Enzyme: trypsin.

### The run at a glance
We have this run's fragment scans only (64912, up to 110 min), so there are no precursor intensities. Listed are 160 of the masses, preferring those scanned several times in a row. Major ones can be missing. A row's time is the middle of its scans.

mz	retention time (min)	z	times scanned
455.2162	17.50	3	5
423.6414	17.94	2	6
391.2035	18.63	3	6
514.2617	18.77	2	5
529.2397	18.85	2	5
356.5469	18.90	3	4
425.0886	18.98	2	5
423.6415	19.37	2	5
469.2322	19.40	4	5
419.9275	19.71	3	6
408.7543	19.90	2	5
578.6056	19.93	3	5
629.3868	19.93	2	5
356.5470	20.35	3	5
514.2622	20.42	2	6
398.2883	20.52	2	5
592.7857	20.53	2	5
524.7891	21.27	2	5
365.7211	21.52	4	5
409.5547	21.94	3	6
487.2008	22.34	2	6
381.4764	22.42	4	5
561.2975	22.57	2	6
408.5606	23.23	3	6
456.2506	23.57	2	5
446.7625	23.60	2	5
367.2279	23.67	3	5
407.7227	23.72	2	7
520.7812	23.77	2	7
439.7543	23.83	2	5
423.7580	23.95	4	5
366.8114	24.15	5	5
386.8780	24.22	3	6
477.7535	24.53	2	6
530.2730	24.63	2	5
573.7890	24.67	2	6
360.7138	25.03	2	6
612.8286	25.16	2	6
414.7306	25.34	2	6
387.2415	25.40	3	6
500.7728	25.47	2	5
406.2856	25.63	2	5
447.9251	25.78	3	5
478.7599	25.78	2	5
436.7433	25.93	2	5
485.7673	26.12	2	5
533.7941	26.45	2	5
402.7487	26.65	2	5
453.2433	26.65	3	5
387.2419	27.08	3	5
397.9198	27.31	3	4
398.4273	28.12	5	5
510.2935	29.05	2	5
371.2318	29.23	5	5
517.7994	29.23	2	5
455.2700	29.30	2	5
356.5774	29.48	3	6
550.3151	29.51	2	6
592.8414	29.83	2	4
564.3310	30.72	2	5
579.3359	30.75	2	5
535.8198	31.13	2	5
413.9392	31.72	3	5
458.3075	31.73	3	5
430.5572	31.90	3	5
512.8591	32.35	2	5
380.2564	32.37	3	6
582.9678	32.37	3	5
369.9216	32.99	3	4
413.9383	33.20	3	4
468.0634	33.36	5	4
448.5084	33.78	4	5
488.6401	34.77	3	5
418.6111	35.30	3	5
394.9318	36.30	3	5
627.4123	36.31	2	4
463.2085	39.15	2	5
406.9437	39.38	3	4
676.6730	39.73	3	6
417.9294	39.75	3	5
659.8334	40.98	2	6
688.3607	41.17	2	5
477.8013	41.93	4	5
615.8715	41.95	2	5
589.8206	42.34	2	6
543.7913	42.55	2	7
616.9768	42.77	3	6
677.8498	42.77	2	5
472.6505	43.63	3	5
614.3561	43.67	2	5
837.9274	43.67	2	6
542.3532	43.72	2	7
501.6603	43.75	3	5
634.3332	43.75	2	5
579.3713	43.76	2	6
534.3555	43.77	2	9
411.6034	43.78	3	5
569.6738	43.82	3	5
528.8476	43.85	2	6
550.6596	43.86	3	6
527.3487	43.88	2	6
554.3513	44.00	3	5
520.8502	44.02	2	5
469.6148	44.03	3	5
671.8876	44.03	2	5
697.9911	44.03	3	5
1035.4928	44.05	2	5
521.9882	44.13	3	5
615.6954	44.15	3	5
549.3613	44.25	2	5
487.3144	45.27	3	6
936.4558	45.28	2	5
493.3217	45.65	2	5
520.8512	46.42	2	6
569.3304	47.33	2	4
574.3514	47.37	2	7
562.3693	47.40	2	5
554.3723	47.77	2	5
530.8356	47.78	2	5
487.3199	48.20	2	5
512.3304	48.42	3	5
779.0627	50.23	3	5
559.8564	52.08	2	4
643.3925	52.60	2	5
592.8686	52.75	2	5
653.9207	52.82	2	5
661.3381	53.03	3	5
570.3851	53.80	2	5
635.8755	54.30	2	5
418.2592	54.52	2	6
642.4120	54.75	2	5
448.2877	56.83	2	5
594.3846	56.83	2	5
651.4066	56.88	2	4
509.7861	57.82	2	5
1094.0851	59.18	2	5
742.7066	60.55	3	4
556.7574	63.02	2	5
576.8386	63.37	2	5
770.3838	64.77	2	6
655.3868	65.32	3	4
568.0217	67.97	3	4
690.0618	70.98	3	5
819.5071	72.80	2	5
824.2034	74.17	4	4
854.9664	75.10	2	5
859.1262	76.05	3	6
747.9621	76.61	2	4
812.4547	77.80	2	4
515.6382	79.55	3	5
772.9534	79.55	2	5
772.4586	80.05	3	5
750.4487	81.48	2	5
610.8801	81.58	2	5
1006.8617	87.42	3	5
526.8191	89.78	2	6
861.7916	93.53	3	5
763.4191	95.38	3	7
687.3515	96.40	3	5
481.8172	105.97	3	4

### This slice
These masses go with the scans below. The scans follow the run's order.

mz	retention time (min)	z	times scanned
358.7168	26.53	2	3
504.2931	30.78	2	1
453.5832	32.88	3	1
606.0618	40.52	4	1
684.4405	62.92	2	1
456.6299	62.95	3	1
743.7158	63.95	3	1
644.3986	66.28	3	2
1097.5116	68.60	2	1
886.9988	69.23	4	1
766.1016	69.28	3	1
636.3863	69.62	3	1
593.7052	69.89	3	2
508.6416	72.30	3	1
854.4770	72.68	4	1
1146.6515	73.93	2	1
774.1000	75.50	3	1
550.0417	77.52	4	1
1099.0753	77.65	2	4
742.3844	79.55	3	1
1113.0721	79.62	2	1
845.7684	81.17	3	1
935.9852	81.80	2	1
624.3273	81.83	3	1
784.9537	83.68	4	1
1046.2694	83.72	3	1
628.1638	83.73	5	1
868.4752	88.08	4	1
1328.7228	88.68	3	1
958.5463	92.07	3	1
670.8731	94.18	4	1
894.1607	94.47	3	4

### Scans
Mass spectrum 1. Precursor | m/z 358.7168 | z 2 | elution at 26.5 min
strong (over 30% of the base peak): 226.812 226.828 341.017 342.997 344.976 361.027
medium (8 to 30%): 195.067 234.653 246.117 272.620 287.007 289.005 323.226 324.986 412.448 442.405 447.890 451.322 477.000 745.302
Candidate: none found

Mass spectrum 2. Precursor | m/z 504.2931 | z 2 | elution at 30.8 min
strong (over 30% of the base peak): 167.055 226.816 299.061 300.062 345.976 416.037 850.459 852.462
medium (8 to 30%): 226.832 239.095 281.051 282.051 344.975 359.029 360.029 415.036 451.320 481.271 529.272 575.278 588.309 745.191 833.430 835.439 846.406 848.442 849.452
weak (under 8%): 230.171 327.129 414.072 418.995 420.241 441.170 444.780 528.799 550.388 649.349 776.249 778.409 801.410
Candidate: no reliable match

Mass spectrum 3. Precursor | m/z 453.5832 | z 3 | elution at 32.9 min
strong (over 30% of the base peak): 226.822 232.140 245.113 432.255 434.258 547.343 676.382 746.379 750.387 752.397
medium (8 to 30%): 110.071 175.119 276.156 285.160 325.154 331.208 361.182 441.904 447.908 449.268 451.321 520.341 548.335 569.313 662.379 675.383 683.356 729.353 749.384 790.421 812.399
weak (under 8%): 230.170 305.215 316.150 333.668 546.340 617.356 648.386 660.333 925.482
Candidate: [TMTpro]-ELENHTGVR [99%]
Explained peaks: 110.07: imm. H | 175.12: y1 | 276.16: y5-18^2 | 285.16: y5^2 | 305.22: whole tag | 331.21: y3 | 333.67: y6-17^2 | 432.26: y4 | 434.26: b1 | 447.91: precursor-17^3 | 547.34: b2 | 569.31: y5 | 648.39: a3 | 676.38: b3 | 683.36: y6 | 790.42: b4 | 812.40: y7 | 925.48: y8

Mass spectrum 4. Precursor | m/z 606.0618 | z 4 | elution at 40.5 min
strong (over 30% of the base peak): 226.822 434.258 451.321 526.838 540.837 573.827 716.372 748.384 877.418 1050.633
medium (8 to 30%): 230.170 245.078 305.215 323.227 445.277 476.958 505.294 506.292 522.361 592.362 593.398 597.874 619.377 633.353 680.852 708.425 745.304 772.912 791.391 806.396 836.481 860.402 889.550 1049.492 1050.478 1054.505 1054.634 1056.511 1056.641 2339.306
Candidate: [TMTpro]-EAQDELAYHSHQN[Deamidated]AAK[TMTpro] [98%]
Explained peaks: 305.22: whole tag | 434.26: b1 | 451.32: y1 | 505.29: b2 | 522.36: y2 | 593.40: y3 | 633.35: b3 | 680.85: y9^2 | 708.43: y4 | 716.37: y10^2 | 748.38: b4 | 772.91: y11^2 | 836.48: y5 | 860.40: b5-17 | 877.42: b5

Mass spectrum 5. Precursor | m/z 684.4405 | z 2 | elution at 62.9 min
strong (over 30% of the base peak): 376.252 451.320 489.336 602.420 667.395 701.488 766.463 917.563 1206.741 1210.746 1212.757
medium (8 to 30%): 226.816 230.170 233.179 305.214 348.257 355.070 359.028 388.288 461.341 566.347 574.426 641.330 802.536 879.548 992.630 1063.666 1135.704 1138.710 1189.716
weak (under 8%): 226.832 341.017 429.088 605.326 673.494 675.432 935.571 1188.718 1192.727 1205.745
Candidate: [TMTpro]-ALIVTDK[TMTpro] [99%]
Explained peaks: 305.21: whole tag | 348.26: a1 | 376.25: b1 | 451.32: y1 | 461.34: a2 | 489.34: b2 | 566.35: y2 | 574.43: a3 | 602.42: b3 | 667.40: y3 | 673.49: a4 | 675.43: precursor-18^2 | 701.49: b4 | 766.46: y4 | 802.54: b5 | 879.55: y5 | 917.56: b6 | 992.63: y6

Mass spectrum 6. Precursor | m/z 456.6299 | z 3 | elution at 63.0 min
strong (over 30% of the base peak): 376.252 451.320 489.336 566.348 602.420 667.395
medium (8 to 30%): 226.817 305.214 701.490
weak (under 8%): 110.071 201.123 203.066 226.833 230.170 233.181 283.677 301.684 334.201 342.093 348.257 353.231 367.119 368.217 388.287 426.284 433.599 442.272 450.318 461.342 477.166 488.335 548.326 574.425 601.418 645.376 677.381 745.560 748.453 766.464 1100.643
Same neutral mass as scan 5, at another charge and at about the same time. Recurring here: scan 5's b1, b2, b3, b4, y1, y2, y3 and y4.
Candidate: [TMTpro]-ALIVTDK[TMTpro] [99%]
Explained peaks: 201.12: internal-VT | 283.68: y2^2 | 305.21: whole tag | 334.20: y3^2 | 348.26: a1 | 376.25: b1 | 451.32: y1 | 461.34: a2 | 489.34: b2 | 566.35: y2 | 574.43: a3 | 602.42: b3 | 667.40: y3 | 701.49: b4 | 748.45: y4-18 | 766.46: y4

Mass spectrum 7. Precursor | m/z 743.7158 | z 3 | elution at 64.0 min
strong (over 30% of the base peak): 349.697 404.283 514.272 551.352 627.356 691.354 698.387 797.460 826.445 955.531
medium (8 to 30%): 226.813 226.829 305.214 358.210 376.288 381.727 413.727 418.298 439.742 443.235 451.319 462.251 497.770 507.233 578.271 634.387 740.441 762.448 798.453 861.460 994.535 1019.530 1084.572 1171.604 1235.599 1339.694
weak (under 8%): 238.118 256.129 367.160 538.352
Candidate: [TMTpro]-VFM[Oxidation]QPASEGTGIIAGGAM[Oxidation]R [99%]
Explained peaks: 238.12: internal-PAS-18 | 256.13: internal-PAS | 305.21: whole tag | 376.29: a1 | 404.28: b1 | 443.24: y5-64 | 507.23: y5 | 514.27: y6-64 | 551.35: b2 | 578.27: y6 | 627.36: y7-64 | 634.39: b3-64 | 691.35: y7 | 698.39: b3 | 740.44: y8-64 | 762.45: b4-64 | 797.46: y9-64 | 798.45: a4 | 826.45: b4 | 861.46: y9 | 955.53: y11-64 | 994.54: b6 | 1019.53: y11 | 1084.57: y12-64 | 1171.60: y13-64 | 1235.60: y13 | 1339.69: y15-64

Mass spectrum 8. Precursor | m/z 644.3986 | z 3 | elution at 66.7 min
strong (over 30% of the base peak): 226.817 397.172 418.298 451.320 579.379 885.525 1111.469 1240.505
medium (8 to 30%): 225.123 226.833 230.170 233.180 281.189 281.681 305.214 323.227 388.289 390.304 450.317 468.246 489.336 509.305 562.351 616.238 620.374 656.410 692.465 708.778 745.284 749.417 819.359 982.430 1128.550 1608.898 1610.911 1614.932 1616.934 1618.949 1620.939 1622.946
Candidate: [TMTpro]-LAMELGEK[TMTpro]K[TMTpro] [98%]
Explained peaks: 305.21: whole tag | 390.30: a1 | 418.30: b1 | 451.32: y1 | 489.34: b2 | 620.37: b3 | 656.41: y6^2 | 749.42: b4

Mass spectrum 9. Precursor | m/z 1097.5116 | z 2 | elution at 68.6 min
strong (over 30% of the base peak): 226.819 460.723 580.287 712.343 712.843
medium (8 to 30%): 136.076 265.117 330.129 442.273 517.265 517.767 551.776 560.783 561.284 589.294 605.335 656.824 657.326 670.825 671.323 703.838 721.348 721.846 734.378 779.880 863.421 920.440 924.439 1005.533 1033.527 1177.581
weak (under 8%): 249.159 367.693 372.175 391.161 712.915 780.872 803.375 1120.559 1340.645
Candidate: [TMTpro]-HYEEGLSGYTYLEEAE [99%]
Explained peaks: 136.08: imm. Y | 330.13: y3-18 | 372.18: internal-LEE | 442.27: b1 | 580.29: b8-18^2 | 589.29: b8^2 | 605.34: b2 | 670.83: b9^2 | 671.32: b9^2 isotope | 712.34: b10-18^2 | 712.84: b10-18^2 isotope | 721.35: b10^2 | 734.38: b3 | 863.42: b4 | 920.44: b5 | 1005.53: a6 | 1033.53: b6 | 1120.56: b7 | 1177.58: b8 | 1340.65: b9

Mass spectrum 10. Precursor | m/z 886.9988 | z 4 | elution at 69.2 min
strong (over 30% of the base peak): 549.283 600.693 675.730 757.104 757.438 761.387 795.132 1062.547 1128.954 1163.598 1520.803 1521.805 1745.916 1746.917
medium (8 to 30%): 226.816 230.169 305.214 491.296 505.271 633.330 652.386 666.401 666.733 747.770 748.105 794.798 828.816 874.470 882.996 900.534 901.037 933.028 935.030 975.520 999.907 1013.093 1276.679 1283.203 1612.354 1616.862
Candidate: [TMTpro]-EDK[TMTpro]PTTSK[TMTpro]PGAPFITSTLQQAASTR [99%]
Explained peaks: 305.21: whole tag | 491.30: b3^2 | 505.27: y5 | 549.28: b2 | 600.69: b8^3 | 633.33: y6 | 675.73: b11^3 | 757.10: b13^3 | 757.44: b13^3 isotope | 761.39: y7 | 794.80: b14^3 | 795.13: b14^3 isotope | 874.47: y8 | 900.53: b8^2 | 901.04: b8^2 isotope | 975.52: y9 | 1013.09: b11^2 | 1062.55: y10 | 1163.60: y11 | 1276.68: y12 | 1520.80: y14 | 1521.81: y14 isotope | 1745.92: y17 | 1746.92: y17 isotope

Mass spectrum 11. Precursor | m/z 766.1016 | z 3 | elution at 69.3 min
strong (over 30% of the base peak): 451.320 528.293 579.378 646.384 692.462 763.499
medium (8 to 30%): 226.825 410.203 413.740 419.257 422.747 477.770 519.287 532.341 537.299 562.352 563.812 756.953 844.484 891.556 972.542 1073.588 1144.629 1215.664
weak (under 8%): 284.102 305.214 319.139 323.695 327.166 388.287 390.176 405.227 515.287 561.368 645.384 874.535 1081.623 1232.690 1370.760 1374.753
Candidate: [TMTpro]-NINPTQTAAW[Trp->Kynurenin]QALQK[TMTpro] [90%]
Explained peaks: 305.21: whole tag | 319.14: internal-W[Trp->Kynurenin]Q | 327.17: internal-PTQ | 390.18: internal-AW[Trp->Kynurenin]Q | 419.26: b1 | 451.32: y1 | 532.34: b2 | 561.37: y2-18 | 562.35: y2-17 | 579.38: y2 | 646.38: b3 | 692.46: y3 | 763.50: y4 | 844.48: b5 | 874.54: y5-17 | 891.56: y5 | 972.54: b6 | 1073.59: b7 | 1081.62: y6 | 1144.63: b8 | 1215.66: b9

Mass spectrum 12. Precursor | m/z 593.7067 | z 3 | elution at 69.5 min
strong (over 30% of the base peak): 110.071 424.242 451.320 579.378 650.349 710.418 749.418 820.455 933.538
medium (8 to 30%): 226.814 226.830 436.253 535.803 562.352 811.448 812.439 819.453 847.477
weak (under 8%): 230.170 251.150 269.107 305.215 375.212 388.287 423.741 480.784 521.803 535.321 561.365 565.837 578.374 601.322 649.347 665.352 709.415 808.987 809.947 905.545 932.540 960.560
Candidate: no confident match
Part of the spectrum fits: [TMTpro]-MVDVALHMQK[TMTpro], charge 3, m/z 594.01; its peaks: 451.32: y1 | 535.32: b2 | 579.38: y2 | 650.35: b3 | 710.42: y3 | 749.42: b4 | 820.46: b5 | 847.48: y4 | 933.54: b6 | 960.56: y5

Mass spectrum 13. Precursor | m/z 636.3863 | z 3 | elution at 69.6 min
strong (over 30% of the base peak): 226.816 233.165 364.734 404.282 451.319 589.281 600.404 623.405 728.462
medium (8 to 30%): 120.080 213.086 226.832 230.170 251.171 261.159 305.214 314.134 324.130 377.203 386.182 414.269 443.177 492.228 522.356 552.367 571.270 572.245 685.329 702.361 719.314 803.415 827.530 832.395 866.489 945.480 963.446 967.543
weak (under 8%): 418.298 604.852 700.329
Candidate: [TMTpro]-VPVQVITGGEATK[TMTpro] [99%]
Explained peaks: 305.21: whole tag | 404.28: b1 | 451.32: y1 | 552.37: y2 | 600.40: b3 | 623.41: y3 | 728.46: b4 | 827.53: b5 | 866.49: y6 | 967.54: y7

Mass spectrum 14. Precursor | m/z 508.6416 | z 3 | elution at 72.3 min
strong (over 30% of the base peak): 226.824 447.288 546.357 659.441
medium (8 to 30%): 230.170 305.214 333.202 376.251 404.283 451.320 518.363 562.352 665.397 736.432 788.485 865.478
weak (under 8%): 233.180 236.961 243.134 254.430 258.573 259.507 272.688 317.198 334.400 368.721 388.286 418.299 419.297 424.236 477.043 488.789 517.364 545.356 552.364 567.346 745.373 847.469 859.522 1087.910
Candidate: [TMTpro]-AAVIEAMT[Dehydrated]K[TMTpro] [45%]
Explained peaks: 243.13: internal-IE | 305.21: whole tag | 333.20: y3^2 | 368.72: y4^2 | 376.25: b1 | 419.30: a2 | 424.24: y5-18^2 | 447.29: b2 | 451.32: y1 | 518.36: a3 | 546.36: b3 | 659.44: b4 | 665.40: y3 | 736.43: y4 | 788.49: b5 | 847.47: y5-18 | 859.52: b6 | 865.48: y5

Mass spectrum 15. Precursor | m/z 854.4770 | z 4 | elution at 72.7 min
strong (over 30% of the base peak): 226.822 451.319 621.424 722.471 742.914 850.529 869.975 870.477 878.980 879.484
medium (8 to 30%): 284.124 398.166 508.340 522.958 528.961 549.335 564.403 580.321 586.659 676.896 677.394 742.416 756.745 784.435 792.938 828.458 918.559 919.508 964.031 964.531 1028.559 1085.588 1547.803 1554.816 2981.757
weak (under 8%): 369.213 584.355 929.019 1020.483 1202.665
Candidate: [TMTpro]-K[TMTpro]MVEAGQMTATVAQNPADIGATGLK[TMTpro] [99%]
Explained peaks: 284.12: internal-PAD | 398.17: internal-NPAD | 451.32: y1 | 564.40: y2 | 584.36: b5^2 | 621.42: y3 | 676.90: b7^2 | 677.39: b7^2 isotope | 722.47: y4 | 742.42: b8^2 | 742.91: b8^2 isotope | 792.94: b9^2 | 828.46: b10^2 | 850.53: y6 | 869.98: b11-18^2 | 870.48: b11-18^2 isotope | 878.98: b11^2 | 879.48: b11^2 isotope | 919.51: b12-18^2 | 964.03: b13^2 | 964.53: b13^2 isotope

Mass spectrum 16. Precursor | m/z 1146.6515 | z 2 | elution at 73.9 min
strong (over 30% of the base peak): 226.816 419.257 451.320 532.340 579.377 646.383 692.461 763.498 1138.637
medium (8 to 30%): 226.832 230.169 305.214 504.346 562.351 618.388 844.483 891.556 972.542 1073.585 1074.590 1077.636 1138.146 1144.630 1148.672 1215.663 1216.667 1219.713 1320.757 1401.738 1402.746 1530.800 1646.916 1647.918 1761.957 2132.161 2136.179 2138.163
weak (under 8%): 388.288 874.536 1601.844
Relative to scan 11, the neutral mass is about 3.99 Da lighter. Shared peaks include that scan's b7, b8, b9, y1, y2, y3, y4 and y5. Shifted by that mass: scan 11's y6 to 1077.64.
Candidate: [TMTpro]-NINPTQTAAWQALQK[TMTpro] [99%]
Explained peaks: 305.21: whole tag | 419.26: b1 | 451.32: y1 | 504.35: a2 | 532.34: b2 | 562.35: y2-17 | 579.38: y2 | 618.39: a3 | 646.38: b3 | 692.46: y3 | 763.50: y4 | 844.48: b5 | 874.54: y5-17 | 891.56: y5 | 972.54: b6 | 1073.59: b7 | 1074.59: b7 isotope | 1077.64: y6 | 1138.15: precursor-17^2 | 1144.63: b8 | 1148.67: y7 | 1215.66: b9 | 1216.67: b9 isotope | 1219.71: y8 | 1320.76: y9 | 1401.74: b10 | 1402.75: b10 isotope | 1646.92: y12 | 1647.92: y12 isotope

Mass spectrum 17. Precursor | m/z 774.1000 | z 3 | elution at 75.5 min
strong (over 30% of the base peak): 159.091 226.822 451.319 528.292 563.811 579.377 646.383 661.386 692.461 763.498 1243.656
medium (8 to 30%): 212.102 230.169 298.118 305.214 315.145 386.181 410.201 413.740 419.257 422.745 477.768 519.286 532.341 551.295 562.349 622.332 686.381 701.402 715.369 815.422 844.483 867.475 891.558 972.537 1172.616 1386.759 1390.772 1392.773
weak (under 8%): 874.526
Relative to scan 16, this peptide measures about 27.99 Da heavier. Recurring here: that scan's b3, b5, b6, y1, y2, y3, y4 and y5. Shifted by that mass: scan 16's b8 to 1172.62, b9 to 1243.66.
Candidate: [TMTpro]-NINPTQT[Formyl]AAWQALQK[TMTpro] [90%]
Explained peaks: 159.09: imm. W | 212.10: internal-NP | 305.21: whole tag | 315.15: internal-WQ | 386.18: internal-AWQ | 419.26: b1 | 451.32: y1 | 532.34: b2 | 562.35: y2-17 | 579.38: y2 | 646.38: b3 | 692.46: y3 | 763.50: y4 | 844.48: b5 | 874.53: y5-17 | 891.56: y5 | 972.54: b6 | 1172.62: b8 | 1243.66: b9

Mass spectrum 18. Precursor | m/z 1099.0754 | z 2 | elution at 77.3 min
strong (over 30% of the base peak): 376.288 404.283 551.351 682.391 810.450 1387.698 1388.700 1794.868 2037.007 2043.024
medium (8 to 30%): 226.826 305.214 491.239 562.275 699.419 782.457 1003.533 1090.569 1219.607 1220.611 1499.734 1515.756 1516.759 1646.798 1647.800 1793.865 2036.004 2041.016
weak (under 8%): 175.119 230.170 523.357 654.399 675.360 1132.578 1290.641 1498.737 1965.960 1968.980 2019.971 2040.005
Candidate: [TMTpro]-VFMQPASEGTGIIAGGAMR [99%]
Explained peaks: 175.12: y1 | 305.21: whole tag | 376.29: a1 | 404.28: b1 | 491.24: y5 | 523.36: a2 | 551.35: b2 | 562.28: y6 | 654.40: a3 | 675.36: y7 | 682.39: b3 | 782.46: a4 | 810.45: b4 | 1003.53: y11 | 1090.57: precursor-17^2 | 1132.58: y12 | 1219.61: y13 | 1220.61: y13 isotope | 1290.64: y14 | 1387.70: y15 | 1388.70: y15 isotope | 1498.74: y16-17 | 1499.73: y16-17 isotope | 1515.76: y16 | 1646.80: y17 | 1793.87: y18

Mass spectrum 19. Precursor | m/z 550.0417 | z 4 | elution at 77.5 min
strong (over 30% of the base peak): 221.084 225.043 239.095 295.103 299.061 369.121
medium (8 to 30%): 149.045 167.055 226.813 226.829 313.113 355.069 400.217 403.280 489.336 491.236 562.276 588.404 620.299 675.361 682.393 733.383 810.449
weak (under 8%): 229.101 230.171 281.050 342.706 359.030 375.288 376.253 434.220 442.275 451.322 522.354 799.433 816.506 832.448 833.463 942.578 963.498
Same neutral mass as scan 18, at another charge and at about the same time. Recurring here: that scan's b3, b4, y5, y6 and y7.
Candidate: [TMTpro]-VFMQPASEGTGIIAGGAMR [90%]
Explained peaks: 434.22: y4 | 491.24: y5 | 562.28: y6 | 675.36: y7 | 682.39: b3 | 810.45: b4

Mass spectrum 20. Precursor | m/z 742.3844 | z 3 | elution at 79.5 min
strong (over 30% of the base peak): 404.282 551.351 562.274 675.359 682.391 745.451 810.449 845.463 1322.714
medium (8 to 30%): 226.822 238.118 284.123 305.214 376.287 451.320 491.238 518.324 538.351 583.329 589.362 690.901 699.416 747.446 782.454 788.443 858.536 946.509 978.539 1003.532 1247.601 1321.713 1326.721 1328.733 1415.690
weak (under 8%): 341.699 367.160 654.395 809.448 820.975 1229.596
Relative to scan 19, this peptide measures about 27.99 Da heavier. Shared peaks include scan 19's b3, b4, y5, y6 and y7.
Candidate: [TMTpro]-VFMQPAS[Formyl]EGTGIIAGGAMR [90%]
Explained peaks: 284.12: internal-PAS[Formyl] | 305.21: whole tag | 376.29: a1 | 404.28: b1 | 491.24: y5 | 551.35: b2 | 562.27: y6 | 654.40: a3 | 675.36: y7 | 682.39: b3 | 782.45: a4 | 788.44: y8 | 810.45: b4 | 845.46: y9 | 946.51: y10 | 978.54: b6 | 1003.53: y11 | 1229.60: y13-18 | 1247.60: y13 | 1415.69: y15

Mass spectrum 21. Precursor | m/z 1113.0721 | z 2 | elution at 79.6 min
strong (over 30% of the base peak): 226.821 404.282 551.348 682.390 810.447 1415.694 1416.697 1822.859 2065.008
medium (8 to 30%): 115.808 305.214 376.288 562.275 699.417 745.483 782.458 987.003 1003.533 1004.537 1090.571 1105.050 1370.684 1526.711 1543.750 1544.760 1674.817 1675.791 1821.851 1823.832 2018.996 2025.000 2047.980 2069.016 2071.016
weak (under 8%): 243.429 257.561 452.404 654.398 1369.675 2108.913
Candidate: [TMTpro]-VFMQPAS[Formyl]EGTGIIAGGAMR [35%]
Explained peaks: 305.21: whole tag | 376.29: a1 | 404.28: b1 | 551.35: b2 | 562.28: y6 | 654.40: a3 | 682.39: b3 | 782.46: a4 | 810.45: b4 | 1003.53: y11 | 1004.54: y11 isotope | 1415.69: y15 | 1416.70: y15 isotope | 1526.71: y16-17 | 1543.75: y16 | 1544.76: y16 isotope | 1821.85: y18 | 1822.86: y18 isotope

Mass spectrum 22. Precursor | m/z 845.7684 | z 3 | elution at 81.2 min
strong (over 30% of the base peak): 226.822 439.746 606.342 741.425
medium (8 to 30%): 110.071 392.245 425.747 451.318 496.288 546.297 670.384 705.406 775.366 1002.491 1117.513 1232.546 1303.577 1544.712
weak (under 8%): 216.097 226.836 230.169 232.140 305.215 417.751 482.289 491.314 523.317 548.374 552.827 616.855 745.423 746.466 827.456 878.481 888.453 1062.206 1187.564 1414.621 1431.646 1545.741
Candidate: [TMTpro]-FAFAHLIQADDNLNDTNVGR [99%]
Explained peaks: 110.07: imm. H | 216.10: internal-TN | 232.14: y2 | 305.22: whole tag | 439.75: b5^2 | 496.29: b6^2 | 523.32: b2 | 546.30: y5 | 552.83: b7^2 | 616.86: b8^2 | 670.38: b3 | 741.43: b4 | 775.37: y7 | 878.48: b5 | 888.45: y8 | 1002.49: y9 | 1117.51: y10 | 1232.55: y11 | 1303.58: y12 | 1414.62: y13-17 | 1431.65: y13 | 1544.71: y14

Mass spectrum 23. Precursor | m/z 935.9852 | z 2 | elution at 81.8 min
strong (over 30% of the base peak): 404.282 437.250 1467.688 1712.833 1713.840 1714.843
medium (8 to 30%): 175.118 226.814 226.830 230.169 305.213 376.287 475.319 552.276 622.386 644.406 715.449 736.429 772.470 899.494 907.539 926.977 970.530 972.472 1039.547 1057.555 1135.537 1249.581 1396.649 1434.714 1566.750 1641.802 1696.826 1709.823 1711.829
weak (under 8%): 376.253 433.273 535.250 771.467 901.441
Candidate: [TMTpro]-VAFNYASYVDYVR [99%]
Explained peaks: 175.12: y1 | 305.21: whole tag | 376.29: a1 | 404.28: b1 | 437.25: y3 | 475.32: b2 | 535.25: y4-17 | 552.28: y4 | 622.39: b3 | 736.43: b4 | 899.49: b5 | 901.44: y7 | 926.98: precursor-18^2 | 970.53: b6 | 972.47: y8 | 1039.55: b7-18 | 1057.56: b7 | 1135.54: y9 | 1249.58: y10 | 1396.65: y11 | 1434.71: b10 | 1467.69: y12

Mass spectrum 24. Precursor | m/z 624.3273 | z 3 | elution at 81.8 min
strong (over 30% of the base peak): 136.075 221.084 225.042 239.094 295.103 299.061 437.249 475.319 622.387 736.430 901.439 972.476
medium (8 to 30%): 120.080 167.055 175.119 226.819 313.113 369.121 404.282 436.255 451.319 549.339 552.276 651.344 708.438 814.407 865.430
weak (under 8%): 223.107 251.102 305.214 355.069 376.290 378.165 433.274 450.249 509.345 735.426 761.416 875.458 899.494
The same neutral mass as scan 23, at another charge and at about the same time. Recurring here: that scan's b3, b4, b5, y1, y3, y4, y7 and y8.
Candidate: [TMTpro]-VAFNYASYVDYVR [99%]
Explained peaks: 120.08: imm. F | 136.08: imm. Y | 175.12: y1 | 223.11: internal-SY-28 | 251.10: internal-SY | 305.21: whole tag | 376.29: a1 | 378.17: internal-YVD | 404.28: b1 | 437.25: y3 | 475.32: b2 | 552.28: y4 | 622.39: b3 | 651.34: y5 | 708.44: a4 | 736.43: b4 | 814.41: y6 | 899.49: b5 | 901.44: y7 | 972.48: y8

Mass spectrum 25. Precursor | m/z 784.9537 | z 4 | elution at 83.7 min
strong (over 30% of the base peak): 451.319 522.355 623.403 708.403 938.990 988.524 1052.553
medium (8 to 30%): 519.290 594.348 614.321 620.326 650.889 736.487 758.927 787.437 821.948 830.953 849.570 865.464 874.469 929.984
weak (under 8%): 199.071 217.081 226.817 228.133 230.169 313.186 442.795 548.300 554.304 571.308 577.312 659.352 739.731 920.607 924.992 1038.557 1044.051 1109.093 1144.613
Candidate: [TMTpro]-FK[TMTpro]TSDLDTGSSEVQIALLTAK[TMTpro] [99%]
Explained peaks: 199.07: internal-DT-18 | 217.08: internal-DT | 228.13: internal-VQ | 313.19: internal-QIA | 442.80: b2^2 | 451.32: y1 | 522.36: y2 | 594.35: b5^2 | 623.40: y3 | 650.89: b6^2 | 708.40: b7^2 | 736.49: y4 | 758.93: b8^2 | 787.44: b9^2 | 821.95: b10-18^2 | 830.95: b10^2 | 849.57: y5 | 865.46: b11-18^2 | 874.47: b11^2 | 920.61: y6 | 929.98: b12-18^2 | 938.99: b12^2 | 988.52: b13^2 | 1052.55: b14^2 | 1109.09: b15^2 | 1144.61: b16^2

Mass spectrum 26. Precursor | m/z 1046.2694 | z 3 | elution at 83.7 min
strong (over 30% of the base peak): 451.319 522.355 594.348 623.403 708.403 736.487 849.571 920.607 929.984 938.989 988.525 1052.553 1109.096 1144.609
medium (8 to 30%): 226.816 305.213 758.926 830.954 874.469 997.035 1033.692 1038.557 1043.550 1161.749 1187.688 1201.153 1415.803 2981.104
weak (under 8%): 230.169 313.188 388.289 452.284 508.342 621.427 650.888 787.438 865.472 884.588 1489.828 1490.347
Same neutral mass as scan 25, at another charge and at about the same time. The peaks in common include that scan's b15^2, b16^2, y1, y2, y3, y4, y5 and y6.
Candidate: [TMTpro]-FK[TMTpro]TSDLDTGSSEVQIALLTAK[TMTpro] [99%]
Explained peaks: 305.21: whole tag | 313.19: internal-QIA | 451.32: y1 | 452.28: b1 | 508.34: y7-18^2 | 522.36: y2 | 594.35: b5^2 | 623.40: y3 | 650.89: b6^2 | 708.40: b7^2 | 736.49: y4 | 758.93: b8^2 | 787.44: b9^2 | 830.95: b10^2 | 849.57: y5 | 865.47: b11-18^2 | 874.47: b11^2 | 884.59: b2 | 920.61: y6 | 929.98: b12-18^2 | 938.99: b12^2 | 988.53: b13^2 | 1033.69: y7 | 1043.55: b14-18^2 | 1052.55: b14^2 | 1109.10: b15^2 | 1144.61: b16^2 | 1161.75: y8 | 1187.69: b5 | 1201.15: b17^2 | 1415.80: b7

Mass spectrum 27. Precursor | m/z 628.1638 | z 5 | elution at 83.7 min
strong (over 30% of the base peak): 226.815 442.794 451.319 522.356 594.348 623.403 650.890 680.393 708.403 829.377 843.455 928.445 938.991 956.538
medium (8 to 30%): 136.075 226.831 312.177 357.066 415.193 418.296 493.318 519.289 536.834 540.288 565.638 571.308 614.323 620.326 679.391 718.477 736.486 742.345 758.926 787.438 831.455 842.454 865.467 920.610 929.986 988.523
The same neutral mass as scan 25, in a different charge state and at about the same time. Shared peaks include scan 25's b9^2, b12^2, b13^2, y1, y2, y3, y4 and y6.
Candidate: [TMTpro]-FK[TMTpro]TSDLDTGSSEVQIALLTAK[TMTpro] [99%]
Explained peaks: 442.79: b2^2 | 451.32: y1 | 493.32: b3^2 | 522.36: y2 | 536.83: b4^2 | 594.35: b5^2 | 623.40: y3 | 650.89: b6^2 | 708.40: b7^2 | 718.48: y4-18 | 736.49: y4 | 758.93: b8^2 | 787.44: b9^2 | 865.47: b11-18^2 | 920.61: y6 | 929.99: b12-18^2 | 938.99: b12^2 | 988.52: b13^2
Probable second peptide in the scan: [TMTpro]-IFDYLVSSDVEHR, charge 3, m/z 628.67; its peaks: 312.18: y2 | 540.29: y4 | 680.39: b3 | 742.35: y6 | 829.38: y7 | 843.46: b4 | 928.45: y8 | 956.54: b5

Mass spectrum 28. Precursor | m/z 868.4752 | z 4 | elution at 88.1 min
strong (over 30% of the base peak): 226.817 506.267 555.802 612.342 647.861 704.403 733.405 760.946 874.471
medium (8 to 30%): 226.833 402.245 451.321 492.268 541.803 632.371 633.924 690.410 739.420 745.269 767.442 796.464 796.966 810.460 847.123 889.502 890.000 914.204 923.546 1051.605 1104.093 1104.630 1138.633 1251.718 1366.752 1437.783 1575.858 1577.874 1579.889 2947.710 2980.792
Candidate: [TMTpro]-GNGVNQHVLAILAADQQADLSQLASHIGGLR [99%]
Explained peaks: 402.25: y4 | 506.27: b7^2 | 555.80: b8^2 | 612.34: b9^2 | 632.37: b4 | 647.86: b10^2 | 704.40: b11^2 | 739.42: y7 | 760.95: b12^2 | 796.46: b13^2 | 796.97: b13^2 isotope | 810.46: y8 | 874.47: b6 | 889.50: b15^2 | 890.00: b15^2 isotope | 923.55: y9 | 1051.61: y10 | 1138.63: y11 | 1251.72: y12 | 1366.75: y13 | 1437.78: y14

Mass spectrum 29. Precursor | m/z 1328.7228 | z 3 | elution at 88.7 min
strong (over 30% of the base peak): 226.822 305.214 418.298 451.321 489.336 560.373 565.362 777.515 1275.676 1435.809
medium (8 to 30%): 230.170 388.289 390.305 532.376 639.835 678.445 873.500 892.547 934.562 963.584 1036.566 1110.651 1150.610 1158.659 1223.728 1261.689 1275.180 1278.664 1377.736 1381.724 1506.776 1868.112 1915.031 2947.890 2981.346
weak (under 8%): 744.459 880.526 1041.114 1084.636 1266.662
Candidate: [TMTpro]-LAAPSEYNQVEYFSNVK[TMTpro]PDLFADVINK[TMTpro] [99%]
Explained peaks: 305.21: whole tag | 390.31: a1 | 418.30: b1 | 451.32: y1 | 489.34: b2 | 532.38: a3 | 560.37: b3 | 565.36: y2 | 678.45: y3 | 744.46: b5 | 777.52: y4 | 873.50: b6 | 892.55: y5 | 934.56: y11^2 | 963.58: y6 | 1036.57: b7 | 1041.11: y13^2 | 1084.64: y14^2 | 1110.65: y7 | 1150.61: b8 | 1223.73: y8 | 1266.66: b17-17^2 | 1275.18: b17^2 | 1275.68: b17^2 isotope | 1278.66: b9 | 1377.74: b10 | 1435.81: y10 | 1506.78: b11 | 1868.11: y11

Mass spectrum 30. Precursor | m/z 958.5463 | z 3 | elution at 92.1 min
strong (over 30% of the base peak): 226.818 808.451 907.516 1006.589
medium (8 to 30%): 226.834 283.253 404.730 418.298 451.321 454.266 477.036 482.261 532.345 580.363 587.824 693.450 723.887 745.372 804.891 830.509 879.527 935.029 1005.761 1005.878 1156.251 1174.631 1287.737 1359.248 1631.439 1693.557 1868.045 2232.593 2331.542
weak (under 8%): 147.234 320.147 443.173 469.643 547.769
Candidate: [TMTpro]-INFEVVPVLGDVLNTEHLEK[TMTpro] [99%]
Explained peaks: 418.30: b1 | 451.32: y1 | 482.26: internal-PVLGD | 532.35: b2 | 580.36: y2 | 587.82: y7^2 | 693.45: y3 | 808.45: b4 | 830.51: y4 | 879.53: a5 | 907.52: b5 | 1006.59: b6 | 1174.63: y7 | 1287.74: y8 | 1868.05: y14

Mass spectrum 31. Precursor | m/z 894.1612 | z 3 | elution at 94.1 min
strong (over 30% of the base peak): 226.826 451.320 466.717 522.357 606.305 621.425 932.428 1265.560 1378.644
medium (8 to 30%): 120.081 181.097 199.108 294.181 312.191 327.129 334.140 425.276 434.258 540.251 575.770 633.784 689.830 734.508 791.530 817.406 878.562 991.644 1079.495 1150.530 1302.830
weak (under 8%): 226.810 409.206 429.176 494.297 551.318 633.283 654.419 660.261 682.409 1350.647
Candidate: [TMTpro]-EGDPNDFADIPTLLSGLVAK[TMTpro] [99%]
Explained peaks: 120.08: imm. F | 181.10: internal-PT-18 | 199.11: internal-PT | 294.18: internal-IPT-18 | 312.19: internal-IPT | 327.13: internal-DPN | 334.14: internal-DFA | 425.28: internal-IPTL | 434.26: b1 | 451.32: y1 | 522.36: y2 | 606.31: b3 | 621.43: y3 | 660.26: internal-PNDFAD | 734.51: y4 | 791.53: y5 | 817.41: b5 | 878.56: y6 | 932.43: b6 | 991.64: y7 | 1079.50: b7 | 1150.53: b8 | 1265.56: b9 | 1302.83: y10 | 1350.65: a10 | 1378.64: b10

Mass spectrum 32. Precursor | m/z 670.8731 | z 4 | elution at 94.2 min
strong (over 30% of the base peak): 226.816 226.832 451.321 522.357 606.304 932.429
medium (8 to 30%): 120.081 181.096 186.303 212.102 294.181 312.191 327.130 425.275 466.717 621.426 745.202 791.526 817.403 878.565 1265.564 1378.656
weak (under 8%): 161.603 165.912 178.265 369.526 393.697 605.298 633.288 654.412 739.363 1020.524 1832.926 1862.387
Same neutral mass as scan 31, at another charge and at about the same time. The peaks in common include scan 31's b6, b9, b10, y1, y2, y3, y5 and y6.
Candidate: [TMTpro]-EGDPNDFADIPTLLSGLVAK[TMTpro] [99%]
Explained peaks: 120.08: imm. F | 212.10: internal-PN | 294.18: internal-IPT-18 | 312.19: internal-IPT | 327.13: internal-DPN | 425.28: internal-IPTL | 451.32: y1 | 522.36: y2 | 606.30: b3 | 621.43: y3 | 791.53: y5 | 817.40: b5 | 878.57: y6 | 932.43: b6 | 1265.56: b9 | 1378.66: b10

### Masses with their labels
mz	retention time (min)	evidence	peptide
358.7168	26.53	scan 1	not assigned
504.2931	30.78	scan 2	not assigned
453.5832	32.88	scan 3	[TMTpro]-ELENHTGVR
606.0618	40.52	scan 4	[TMTpro]-EAQDELAYHSHQN[Deamidated]AAK[TMTpro]
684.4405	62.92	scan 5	[TMTpro]-ALIVTDK[TMTpro]
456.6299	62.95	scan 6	[TMTpro]-ALIVTDK[TMTpro]
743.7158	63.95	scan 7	[TMTpro]-VFM[Oxidation]QPASEGTGIIAGGAM[Oxidation]R
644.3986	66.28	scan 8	[TMTpro]-LAMELGEK[TMTpro]K[TMTpro]
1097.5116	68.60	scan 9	[TMTpro]-HYEEGLSGYTYLEEAE
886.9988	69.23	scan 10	[TMTpro]-EDK[TMTpro]PTTSK[TMTpro]PGAPFITSTLQQAASTR
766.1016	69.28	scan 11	[TMTpro]-NINPTQTAAW[Trp->Kynurenin]QALQK[TMTpro]
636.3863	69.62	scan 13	[TMTpro]-VPVQVITGGEATK[TMTpro]
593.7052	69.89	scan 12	not assigned
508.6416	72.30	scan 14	[TMTpro]-AAVIEAMT[Dehydrated]K[TMTpro] (only a guess)
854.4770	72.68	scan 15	[TMTpro]-K[TMTpro]MVEAGQMTATVAQNPADIGATGLK[TMTpro]
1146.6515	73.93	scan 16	[TMTpro]-NINPTQTAAWQALQK[TMTpro]
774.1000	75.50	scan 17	[TMTpro]-NINPTQT[Formyl]AAWQALQK[TMTpro]
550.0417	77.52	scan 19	[TMTpro]-VFMQPASEGTGIIAGGAMR
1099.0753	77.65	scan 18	[TMTpro]-VFMQPASEGTGIIAGGAMR
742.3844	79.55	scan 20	[TMTpro]-VFMQPAS[Formyl]EGTGIIAGGAMR
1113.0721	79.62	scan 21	[TMTpro]-VFMQPAS[Formyl]EGTGIIAGGAMR (only a guess)
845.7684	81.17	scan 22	[TMTpro]-FAFAHLIQADDNLNDTNVGR
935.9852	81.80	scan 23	[TMTpro]-VAFNYASYVDYVR
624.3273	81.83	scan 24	[TMTpro]-VAFNYASYVDYVR
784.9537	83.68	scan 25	[TMTpro]-FK[TMTpro]TSDLDTGSSEVQIALLTAK[TMTpro]
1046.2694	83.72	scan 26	[TMTpro]-FK[TMTpro]TSDLDTGSSEVQIALLTAK[TMTpro]
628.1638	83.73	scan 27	[TMTpro]-FK[TMTpro]TSDLDTGSSEVQIALLTAK[TMTpro]
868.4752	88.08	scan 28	[TMTpro]-GNGVNQHVLAILAADQQADLSQLASHIGGLR
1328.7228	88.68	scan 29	[TMTpro]-LAAPSEYNQVEYFSNVK[TMTpro]PDLFADVINK[TMTpro]
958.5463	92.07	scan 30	[TMTpro]-INFEVVPVLGDVLNTEHLEK[TMTpro]
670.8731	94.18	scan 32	[TMTpro]-EGDPNDFADIPTLLSGLVAK[TMTpro]
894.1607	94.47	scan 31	[TMTpro]-EGDPNDFADIPTLLSGLVAK[TMTpro]